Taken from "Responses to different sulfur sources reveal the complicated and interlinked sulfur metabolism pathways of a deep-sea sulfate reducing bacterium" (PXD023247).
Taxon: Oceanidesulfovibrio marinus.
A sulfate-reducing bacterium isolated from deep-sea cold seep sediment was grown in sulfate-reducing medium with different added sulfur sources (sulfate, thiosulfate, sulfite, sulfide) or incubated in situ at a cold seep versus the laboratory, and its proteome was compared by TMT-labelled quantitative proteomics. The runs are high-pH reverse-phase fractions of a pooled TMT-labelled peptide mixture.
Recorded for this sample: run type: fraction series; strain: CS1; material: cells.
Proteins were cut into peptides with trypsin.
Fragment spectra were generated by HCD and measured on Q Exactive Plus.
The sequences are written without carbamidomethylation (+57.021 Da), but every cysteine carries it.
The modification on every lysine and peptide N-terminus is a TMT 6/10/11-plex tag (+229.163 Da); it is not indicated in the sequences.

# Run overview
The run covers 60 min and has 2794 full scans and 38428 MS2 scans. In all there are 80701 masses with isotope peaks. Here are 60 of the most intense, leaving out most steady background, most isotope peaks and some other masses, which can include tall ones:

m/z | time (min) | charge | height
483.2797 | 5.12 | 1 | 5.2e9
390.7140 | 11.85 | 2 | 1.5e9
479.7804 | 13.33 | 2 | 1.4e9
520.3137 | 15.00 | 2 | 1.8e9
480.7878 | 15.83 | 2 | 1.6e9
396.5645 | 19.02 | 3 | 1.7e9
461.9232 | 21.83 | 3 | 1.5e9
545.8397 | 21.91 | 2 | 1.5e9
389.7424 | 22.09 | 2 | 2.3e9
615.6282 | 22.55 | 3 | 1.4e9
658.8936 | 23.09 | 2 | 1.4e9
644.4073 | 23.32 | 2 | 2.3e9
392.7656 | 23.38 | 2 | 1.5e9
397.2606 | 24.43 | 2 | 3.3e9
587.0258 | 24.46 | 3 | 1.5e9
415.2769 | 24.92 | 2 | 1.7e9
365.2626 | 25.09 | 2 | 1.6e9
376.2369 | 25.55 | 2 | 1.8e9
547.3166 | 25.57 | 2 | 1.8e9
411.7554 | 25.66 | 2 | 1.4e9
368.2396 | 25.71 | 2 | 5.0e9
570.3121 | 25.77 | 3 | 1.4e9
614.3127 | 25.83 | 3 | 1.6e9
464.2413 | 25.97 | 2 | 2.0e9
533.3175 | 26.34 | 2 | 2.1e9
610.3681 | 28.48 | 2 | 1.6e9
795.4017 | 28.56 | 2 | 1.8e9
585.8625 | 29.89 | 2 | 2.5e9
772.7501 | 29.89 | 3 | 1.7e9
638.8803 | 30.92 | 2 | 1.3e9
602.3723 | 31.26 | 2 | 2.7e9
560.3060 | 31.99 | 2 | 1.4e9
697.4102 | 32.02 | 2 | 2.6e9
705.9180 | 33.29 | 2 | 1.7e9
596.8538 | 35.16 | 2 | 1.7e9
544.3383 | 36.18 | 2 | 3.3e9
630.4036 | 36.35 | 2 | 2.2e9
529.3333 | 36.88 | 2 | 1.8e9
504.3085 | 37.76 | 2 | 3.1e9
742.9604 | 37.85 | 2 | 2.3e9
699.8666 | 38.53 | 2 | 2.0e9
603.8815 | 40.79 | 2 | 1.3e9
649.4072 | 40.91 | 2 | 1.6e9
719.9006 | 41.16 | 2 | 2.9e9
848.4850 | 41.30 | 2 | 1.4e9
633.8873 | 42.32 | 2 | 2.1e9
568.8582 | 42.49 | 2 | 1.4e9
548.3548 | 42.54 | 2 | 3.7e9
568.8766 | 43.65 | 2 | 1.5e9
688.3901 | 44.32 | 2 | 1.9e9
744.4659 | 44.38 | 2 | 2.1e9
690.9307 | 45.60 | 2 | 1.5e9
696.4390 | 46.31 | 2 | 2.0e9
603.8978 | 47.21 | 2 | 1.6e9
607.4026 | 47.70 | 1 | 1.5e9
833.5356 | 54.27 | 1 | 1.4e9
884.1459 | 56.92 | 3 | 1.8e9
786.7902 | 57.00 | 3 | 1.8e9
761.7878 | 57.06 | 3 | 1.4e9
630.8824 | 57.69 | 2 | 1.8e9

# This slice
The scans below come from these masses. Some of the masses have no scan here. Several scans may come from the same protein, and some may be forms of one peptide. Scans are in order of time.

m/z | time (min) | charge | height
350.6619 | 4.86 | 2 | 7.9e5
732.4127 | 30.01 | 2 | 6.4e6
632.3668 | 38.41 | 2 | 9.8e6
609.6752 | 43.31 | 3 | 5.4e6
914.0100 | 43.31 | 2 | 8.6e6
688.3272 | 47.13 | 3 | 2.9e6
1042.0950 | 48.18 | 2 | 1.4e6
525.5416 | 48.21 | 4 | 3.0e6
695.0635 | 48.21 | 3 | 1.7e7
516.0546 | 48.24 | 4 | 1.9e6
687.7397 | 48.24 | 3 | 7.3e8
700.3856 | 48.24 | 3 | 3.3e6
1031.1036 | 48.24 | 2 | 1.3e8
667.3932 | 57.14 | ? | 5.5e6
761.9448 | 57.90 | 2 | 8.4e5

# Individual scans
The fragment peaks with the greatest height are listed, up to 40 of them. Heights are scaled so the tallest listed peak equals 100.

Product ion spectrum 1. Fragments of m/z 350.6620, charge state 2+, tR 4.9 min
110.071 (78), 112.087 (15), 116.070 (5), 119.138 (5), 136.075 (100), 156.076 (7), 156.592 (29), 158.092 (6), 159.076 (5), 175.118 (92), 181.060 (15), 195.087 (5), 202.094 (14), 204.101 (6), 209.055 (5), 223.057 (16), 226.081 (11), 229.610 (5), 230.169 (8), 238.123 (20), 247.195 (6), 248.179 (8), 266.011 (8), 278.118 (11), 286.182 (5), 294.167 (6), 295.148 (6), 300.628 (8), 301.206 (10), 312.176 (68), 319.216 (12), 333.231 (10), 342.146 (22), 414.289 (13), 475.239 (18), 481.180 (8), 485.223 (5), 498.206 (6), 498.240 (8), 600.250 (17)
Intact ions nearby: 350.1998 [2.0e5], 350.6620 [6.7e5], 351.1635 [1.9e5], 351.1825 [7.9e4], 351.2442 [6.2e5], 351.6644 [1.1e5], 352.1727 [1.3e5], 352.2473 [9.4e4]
Peak assignments: none
ID: no reliable match

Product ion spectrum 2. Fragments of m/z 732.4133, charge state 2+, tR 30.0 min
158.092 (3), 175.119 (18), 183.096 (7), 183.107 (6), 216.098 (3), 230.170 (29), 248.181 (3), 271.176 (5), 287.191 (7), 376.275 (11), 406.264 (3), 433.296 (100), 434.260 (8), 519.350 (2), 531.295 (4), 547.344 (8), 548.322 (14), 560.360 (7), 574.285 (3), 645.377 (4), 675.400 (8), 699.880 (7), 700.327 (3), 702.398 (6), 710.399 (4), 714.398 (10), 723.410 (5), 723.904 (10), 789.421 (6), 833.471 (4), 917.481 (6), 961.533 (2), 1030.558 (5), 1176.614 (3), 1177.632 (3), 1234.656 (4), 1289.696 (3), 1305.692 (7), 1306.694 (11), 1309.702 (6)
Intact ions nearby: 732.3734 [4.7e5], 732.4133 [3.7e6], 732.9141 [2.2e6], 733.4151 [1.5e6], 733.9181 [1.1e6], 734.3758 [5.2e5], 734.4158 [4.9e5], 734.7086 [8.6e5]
Peak assignments: 230.170 [whole tag] | 175.119 [y1] | 723.904 [precursor-NH3(2+)] | 547.344 [b3] | 675.400 [b4] | 434.260 [b2] | 287.191 [b1] | 789.421 [y7] | 917.481 [y8] | 723.410 [precursor-H2O(2+)] | 1030.558 [y9] | 271.176 [y2-NH3] | 833.471 [b6] | 406.264 [a2] | 1177.632 [y10] | 1289.696 [b10] | 1176.614 [b9] | 158.092 [y1-NH3] | 961.533 [b7] | 519.350 [a3]
ID: GFLQGTQSQLR
Estimated probability: 99%
From: Peptidoglycan glycosyltransferase RodA (rodA, A0A6P1ZKV5)

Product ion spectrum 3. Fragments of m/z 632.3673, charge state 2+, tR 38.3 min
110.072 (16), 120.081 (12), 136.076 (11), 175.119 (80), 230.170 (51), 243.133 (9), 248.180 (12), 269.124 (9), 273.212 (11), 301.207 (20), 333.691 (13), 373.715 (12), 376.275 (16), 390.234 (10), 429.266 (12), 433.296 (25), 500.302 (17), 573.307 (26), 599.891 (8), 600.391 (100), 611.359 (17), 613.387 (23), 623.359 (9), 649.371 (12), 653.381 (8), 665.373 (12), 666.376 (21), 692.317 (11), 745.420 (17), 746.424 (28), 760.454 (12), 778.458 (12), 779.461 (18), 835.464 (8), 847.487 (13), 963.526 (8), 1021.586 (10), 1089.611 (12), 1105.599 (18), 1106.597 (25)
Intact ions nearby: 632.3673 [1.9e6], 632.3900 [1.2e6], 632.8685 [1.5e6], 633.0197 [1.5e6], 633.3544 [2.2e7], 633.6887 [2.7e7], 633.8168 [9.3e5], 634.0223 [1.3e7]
Peak assignments: 175.119 [y1] | 230.170 [whole tag] | 746.424 [y6-H2O] | 613.387 [b4] | 301.207 [b1] | 500.302 [b3] | 847.487 [b6] | 120.081 [imm F] | 760.454 [b5] | 1089.611 [b8] | 373.715 [y6-H2O(2+)] | 429.266 [b2] | 273.212 [a1] | 623.359 [precursor-H2O(2+)] | 835.464 [y7] | 963.526 [y8]
ID: AQAIFSLER
Estimated probability: 99%
From: HD domain-containing protein (E8L03_11920, A0ABX6NG90)
Likely co-fragmented peptide: HDIAILEMPSEGK, charge 3, m/z 633.35; its peaks: 376.275 [y1] | 433.296 [y2] | 649.371 [y4] | 666.376 [b4] | 779.461 [b5] | 1021.586 [b7]

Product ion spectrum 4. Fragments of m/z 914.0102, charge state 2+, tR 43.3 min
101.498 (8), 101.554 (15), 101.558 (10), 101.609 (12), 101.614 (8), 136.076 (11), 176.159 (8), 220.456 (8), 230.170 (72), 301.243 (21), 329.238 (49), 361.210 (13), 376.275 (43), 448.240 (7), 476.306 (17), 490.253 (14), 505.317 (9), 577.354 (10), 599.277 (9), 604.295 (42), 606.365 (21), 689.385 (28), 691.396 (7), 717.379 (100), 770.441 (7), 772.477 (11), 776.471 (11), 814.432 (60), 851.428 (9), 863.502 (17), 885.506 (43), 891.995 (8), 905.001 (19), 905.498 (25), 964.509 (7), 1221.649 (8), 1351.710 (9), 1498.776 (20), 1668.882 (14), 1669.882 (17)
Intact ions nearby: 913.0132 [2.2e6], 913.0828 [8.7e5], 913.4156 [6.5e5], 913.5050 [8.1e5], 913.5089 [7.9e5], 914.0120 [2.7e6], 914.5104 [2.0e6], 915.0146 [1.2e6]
Peak assignments: 230.170 [whole tag] | 329.238 [b1] | 376.275 [y1] | 905.498 [precursor-NH3(2+)] | 301.243 [a1] | 606.365 [y3] | 1498.776 [y11] | 905.001 [precursor-H2O(2+)] | 476.306 [b2] | 863.502 [y6] | 776.471 [y5] | 577.354 [b3] | 851.428 [b5] | 1351.710 [y10] | 505.317 [y2] | 1221.649 [b9] | 691.396 [b4] | 964.509 [b6]
ID: VFTNCLSGITEK
Estimated probability: 99%
From: Flavodoxin family protein (E8L03_03160, A0ABX6NBL9)

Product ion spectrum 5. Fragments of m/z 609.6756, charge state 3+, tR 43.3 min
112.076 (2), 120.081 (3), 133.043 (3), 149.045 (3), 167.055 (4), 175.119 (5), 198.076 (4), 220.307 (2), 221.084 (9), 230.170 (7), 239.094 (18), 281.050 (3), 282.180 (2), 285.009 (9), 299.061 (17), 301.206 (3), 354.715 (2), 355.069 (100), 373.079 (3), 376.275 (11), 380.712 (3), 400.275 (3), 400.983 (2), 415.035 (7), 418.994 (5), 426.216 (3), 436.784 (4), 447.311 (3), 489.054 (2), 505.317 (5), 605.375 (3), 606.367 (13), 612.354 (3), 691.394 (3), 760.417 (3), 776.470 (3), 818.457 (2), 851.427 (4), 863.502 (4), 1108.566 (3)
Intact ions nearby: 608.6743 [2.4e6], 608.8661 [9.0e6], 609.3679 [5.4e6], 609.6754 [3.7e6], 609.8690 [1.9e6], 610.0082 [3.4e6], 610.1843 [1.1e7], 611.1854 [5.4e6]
The same neutral mass as scan 4, at another charge and at about the same time. The peaks in common include scan 4's b4, b5, y1, y2, y3, y5 and y6.
Peak assignments: 606.367 [y3] | 376.275 [y1] | 230.170 [whole tag] | 505.317 [y2] | 851.427 [b5] | 863.502 [y6] | 120.081 [imm F] | 691.394 [b4] | 133.043 [imm C(cam)] | 1108.566 [b8] | 776.470 [y5]
ID: VFTNCLSGITEK
Estimated probability: 99%
From: Flavodoxin family protein (E8L03_03160, A0ABX6NBL9)

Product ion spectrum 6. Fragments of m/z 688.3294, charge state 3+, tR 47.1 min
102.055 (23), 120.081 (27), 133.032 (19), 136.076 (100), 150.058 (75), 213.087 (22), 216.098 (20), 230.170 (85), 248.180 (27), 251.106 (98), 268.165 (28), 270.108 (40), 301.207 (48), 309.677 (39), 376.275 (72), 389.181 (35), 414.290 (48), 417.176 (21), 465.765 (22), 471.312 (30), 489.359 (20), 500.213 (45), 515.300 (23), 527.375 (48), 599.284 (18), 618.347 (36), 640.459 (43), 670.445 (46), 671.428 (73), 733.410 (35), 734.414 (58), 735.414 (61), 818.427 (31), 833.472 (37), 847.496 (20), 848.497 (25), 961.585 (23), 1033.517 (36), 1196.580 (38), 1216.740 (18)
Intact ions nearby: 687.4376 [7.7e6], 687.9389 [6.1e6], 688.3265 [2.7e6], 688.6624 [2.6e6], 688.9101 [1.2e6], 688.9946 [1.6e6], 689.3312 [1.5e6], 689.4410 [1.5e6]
Peak assignments: none
ID: not identified

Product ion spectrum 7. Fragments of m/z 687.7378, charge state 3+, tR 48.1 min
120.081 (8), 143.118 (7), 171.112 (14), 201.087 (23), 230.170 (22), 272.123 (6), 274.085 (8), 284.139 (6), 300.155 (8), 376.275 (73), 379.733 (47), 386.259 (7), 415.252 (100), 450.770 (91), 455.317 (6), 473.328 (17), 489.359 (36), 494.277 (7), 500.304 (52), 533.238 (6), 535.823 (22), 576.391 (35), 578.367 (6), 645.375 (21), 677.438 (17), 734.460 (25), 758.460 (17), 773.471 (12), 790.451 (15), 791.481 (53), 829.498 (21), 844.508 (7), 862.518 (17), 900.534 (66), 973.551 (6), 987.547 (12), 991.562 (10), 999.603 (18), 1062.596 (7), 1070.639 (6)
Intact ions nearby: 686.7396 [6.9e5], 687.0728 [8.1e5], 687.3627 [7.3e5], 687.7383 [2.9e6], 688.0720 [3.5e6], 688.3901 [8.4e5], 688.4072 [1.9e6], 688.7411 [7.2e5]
Peak assignments: 376.275 [y1] | 900.534 [b7] | 791.481 [y6] | 489.359 [y2] | 576.391 [y3] | 734.460 [y5] | 201.087 [int(AE)] | 230.170 [whole tag] | 645.375 [b4] | 829.498 [b6] | 999.603 [b8] | 677.438 [y4] | 758.460 [b5] | 862.518 [y7] | 171.112 [int(AV)] | 773.471 [y6-H2O] | 991.562 [y8] | 300.155 [int(VAE)] | 1062.596 [y9] | 844.508 [y7-H2O] | 143.118 [int(AV-CO)] | 973.551 [y8-H2O] | 1070.639 [b9] | 272.123 [int(AEA)]
ID: SLTNLAAVAEAGGTSLK
Estimated probability: 99%
From: RidA family protein (E8L03_07315, A0ABX6NDS1)

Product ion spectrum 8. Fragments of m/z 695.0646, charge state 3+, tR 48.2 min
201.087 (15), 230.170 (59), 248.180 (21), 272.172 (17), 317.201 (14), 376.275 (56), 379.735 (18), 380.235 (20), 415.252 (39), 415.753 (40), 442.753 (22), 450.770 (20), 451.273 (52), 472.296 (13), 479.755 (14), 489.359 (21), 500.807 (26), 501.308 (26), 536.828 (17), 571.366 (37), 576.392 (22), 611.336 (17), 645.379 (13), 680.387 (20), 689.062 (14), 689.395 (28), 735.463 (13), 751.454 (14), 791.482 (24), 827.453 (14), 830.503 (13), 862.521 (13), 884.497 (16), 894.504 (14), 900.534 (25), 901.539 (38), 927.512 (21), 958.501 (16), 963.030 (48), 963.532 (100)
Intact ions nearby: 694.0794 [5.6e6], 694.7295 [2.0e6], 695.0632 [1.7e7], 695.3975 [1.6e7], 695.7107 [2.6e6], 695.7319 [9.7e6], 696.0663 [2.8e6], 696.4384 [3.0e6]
Against scan 7, the neutral mass is about 21.98 Da heavier. The peaks in common include that scan's b4, b7, y1, y2, y3, y6 and y7.
Peak assignments: 230.170 [whole tag] | 376.275 [y1] | 689.395 [precursor-NH3(3+)] | 900.534 [b7] | 791.482 [y6] | 576.392 [y3] | 489.359 [y2] | 689.062 [precursor-H2O(3+)] | 827.453 [y15(2+)] | 317.201 [b1] | 645.379 [b4] | 862.521 [y7]
ID: SLTNLAAVAEAGGTSLK with a sodium ion in place of a proton (+21.982 Da); the site is not settled
Estimated probability: 90%
From: RidA family protein (E8L03_07315, A0ABX6NDS1)

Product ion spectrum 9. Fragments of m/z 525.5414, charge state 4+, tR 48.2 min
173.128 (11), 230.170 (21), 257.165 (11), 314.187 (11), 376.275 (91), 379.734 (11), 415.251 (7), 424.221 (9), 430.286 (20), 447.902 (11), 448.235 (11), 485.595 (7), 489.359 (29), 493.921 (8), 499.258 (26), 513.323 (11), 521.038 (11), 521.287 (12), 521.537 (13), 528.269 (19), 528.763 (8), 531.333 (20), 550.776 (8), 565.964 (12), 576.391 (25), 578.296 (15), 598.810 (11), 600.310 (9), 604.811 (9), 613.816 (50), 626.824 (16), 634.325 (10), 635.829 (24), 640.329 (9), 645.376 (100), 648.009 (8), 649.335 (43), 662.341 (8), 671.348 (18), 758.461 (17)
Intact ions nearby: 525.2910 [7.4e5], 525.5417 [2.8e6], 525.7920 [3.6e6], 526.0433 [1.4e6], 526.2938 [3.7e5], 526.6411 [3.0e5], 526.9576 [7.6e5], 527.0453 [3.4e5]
Relative to scan 7, the neutral mass is about 37.94 Da heavier. Shared peaks include scan 7's b4, b5, y1, y2 and y3.
Peak assignments: 645.376 [b4] | 376.275 [y1] | 489.359 [y2] | 576.391 [y3] | 635.829 [y11(2+)] | 230.170 [whole tag] | 430.286 [b2] | 531.333 [b3] | 671.348 [y12(2+)] | 758.461 [b5] | 626.824 [y11-H2O(2+)] | 521.537 [precursor-NH3(4+)+i] | 521.287 [precursor-NH3(4+)] | 521.038 [precursor-H2O(4+)] | 513.323 [b3-H2O] | 600.310 [y10(2+)] | 662.341 [y12-H2O(2+)] | 550.776 [y9(2+)]
ID: SLTNLAAVAEAGGTSLK and a calcium ion in place of two protons (+37.947 Da), position not fixed by the fragments
Estimated probability: 90%
From: RidA family protein (E8L03_07315, A0ABX6NDS1)

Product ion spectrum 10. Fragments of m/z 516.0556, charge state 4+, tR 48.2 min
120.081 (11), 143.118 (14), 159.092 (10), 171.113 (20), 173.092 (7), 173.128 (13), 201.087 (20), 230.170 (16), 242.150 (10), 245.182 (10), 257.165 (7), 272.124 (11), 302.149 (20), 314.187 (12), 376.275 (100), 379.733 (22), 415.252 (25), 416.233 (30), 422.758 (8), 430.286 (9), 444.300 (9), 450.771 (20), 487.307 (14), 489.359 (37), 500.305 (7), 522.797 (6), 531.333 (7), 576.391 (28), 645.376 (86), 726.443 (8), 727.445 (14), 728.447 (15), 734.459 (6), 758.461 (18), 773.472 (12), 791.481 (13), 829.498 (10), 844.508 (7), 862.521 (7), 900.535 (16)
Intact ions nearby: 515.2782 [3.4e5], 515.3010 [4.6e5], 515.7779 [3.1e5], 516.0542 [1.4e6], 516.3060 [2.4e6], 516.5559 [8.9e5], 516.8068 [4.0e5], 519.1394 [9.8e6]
The same neutral mass as scan 7, at another charge and at about the same time. The peaks in common include scan 7's b6, b7, y1, y2, y3, y5, y6 and y7.
Peak assignments: 376.275 [y1] | 645.376 [b4] | 489.359 [y2] | 576.391 [y3] | 201.087 [int(AE)] | 171.113 [int(AV)] | 758.461 [b5] | 900.535 [b7] | 230.170 [whole tag] | 143.118 [int(AV-CO)] | 791.481 [y6] | 773.472 [y6-H2O] | 272.124 [int(AEA)] | 829.498 [b6] | 245.182 [y2(2+)] | 242.150 [int(AAV)] | 430.286 [b2] | 422.758 [y7-H2O(2+)] | 173.092 [int(AE-CO)] | 844.508 [y7-H2O] | 531.333 [b3] | 862.521 [y7] | 522.797 [y9-H2O(2+)] | 734.459 [y5]
ID: SLTNLAAVAEAGGTSLK
Estimated probability: 99%
From: RidA family protein (E8L03_07315, A0ABX6NDS1)

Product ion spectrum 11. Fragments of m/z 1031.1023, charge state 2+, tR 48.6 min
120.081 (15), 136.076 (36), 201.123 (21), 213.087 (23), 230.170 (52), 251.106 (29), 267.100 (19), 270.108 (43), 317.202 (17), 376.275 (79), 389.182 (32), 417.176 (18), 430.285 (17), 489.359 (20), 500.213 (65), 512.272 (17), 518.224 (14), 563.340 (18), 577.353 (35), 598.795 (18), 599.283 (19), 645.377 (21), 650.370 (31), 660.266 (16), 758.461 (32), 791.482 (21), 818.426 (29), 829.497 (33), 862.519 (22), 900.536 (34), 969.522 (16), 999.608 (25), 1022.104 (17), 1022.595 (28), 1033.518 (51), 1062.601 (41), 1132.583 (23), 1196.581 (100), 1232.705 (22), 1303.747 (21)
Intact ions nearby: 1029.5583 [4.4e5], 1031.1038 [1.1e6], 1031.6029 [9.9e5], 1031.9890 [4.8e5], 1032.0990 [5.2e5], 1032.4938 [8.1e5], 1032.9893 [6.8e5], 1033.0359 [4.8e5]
The same neutral mass as scan 7, at another charge. Recurring here: that scan's b6, b7, b8, y1, y2, y6, y7 and y9.
Peak assignments: 376.275 [y1] | 230.170 [whole tag] | 1062.601 [y9] | 900.536 [b7] | 829.497 [b6] | 758.461 [b5] | 1022.595 [precursor-NH3(2+)] | 999.608 [b8] | 862.519 [y7] | 1232.705 [y11] | 1303.747 [y12] | 791.482 [y6] | 645.377 [b4] | 489.359 [y2] | 317.202 [b1] | 1022.104 [precursor-H2O(2+)] | 430.285 [b2]
ID: SLTNLAAVAEAGGTSLK
Estimated probability: 99%
From: RidA family protein (E8L03_07315, A0ABX6NDS1)

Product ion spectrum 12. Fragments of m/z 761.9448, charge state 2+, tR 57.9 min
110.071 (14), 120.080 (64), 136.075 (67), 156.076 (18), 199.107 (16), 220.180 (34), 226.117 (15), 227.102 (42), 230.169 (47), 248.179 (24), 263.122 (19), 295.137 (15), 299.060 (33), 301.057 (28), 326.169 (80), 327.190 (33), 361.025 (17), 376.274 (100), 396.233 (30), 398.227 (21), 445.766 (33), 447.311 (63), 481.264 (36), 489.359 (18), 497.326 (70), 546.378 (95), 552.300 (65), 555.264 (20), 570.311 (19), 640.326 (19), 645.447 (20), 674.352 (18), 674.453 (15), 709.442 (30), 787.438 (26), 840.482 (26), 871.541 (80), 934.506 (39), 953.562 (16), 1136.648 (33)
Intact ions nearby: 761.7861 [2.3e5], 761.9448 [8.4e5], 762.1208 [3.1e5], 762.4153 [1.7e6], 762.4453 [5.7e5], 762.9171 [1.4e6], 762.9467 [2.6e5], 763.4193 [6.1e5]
Peak assignments: none
ID: no confident match
Several fragments fit a peptide of similar m/z: GPIPQSVLDYLPEVVAK, charge 3, m/z 761.78; its peaks: 376.274 [y1] | 447.311 [y2] | 497.326 [b3] | 546.378 [y3] | 645.447 [y4] | 871.541 [y6] | 1136.648 [b9]

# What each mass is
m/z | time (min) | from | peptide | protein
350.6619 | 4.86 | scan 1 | not assigned | -
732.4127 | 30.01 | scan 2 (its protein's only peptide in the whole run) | GFLQGTQSQLR | rodA (rests on one peptide)
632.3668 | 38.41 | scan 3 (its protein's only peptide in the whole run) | AQAIFSLER | HD domain-containing protein (A0ABX6NG90) (rests on one peptide)
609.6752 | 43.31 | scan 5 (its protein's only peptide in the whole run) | VFTNCLSGITEK | Flavodoxin family protein (A0ABX6NBL9) (rests on one peptide)
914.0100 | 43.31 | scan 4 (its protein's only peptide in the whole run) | VFTNCLSGITEK | Flavodoxin family protein (A0ABX6NBL9) (rests on one peptide)
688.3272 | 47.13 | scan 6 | not assigned | -
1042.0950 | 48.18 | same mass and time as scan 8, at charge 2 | SLTNLAAVAEAGGTSLK + a sodium ion in place of a proton (+21.982 Da) (site open) | RidA family protein (A0ABX6NDS1)
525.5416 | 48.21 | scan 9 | SLTNLAAVAEAGGTSLK plus a calcium ion in place of two protons (+37.947 Da), site not determined | RidA family protein (A0ABX6NDS1)
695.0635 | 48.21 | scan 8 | SLTNLAAVAEAGGTSLK with a sodium ion in place of a proton (+21.982 Da) (unlocalised) | RidA family protein (A0ABX6NDS1)
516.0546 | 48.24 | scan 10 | SLTNLAAVAEAGGTSLK | RidA family protein (A0ABX6NDS1)
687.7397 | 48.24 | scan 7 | SLTNLAAVAEAGGTSLK | RidA family protein (A0ABX6NDS1)
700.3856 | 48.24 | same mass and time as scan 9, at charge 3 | SLTNLAAVAEAGGTSLK with a calcium ion in place of two protons (+37.947 Da) (unlocalised) | RidA family protein (A0ABX6NDS1)
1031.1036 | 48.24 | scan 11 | SLTNLAAVAEAGGTSLK | RidA family protein (A0ABX6NDS1)
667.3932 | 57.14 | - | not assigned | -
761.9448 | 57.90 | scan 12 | not assigned | -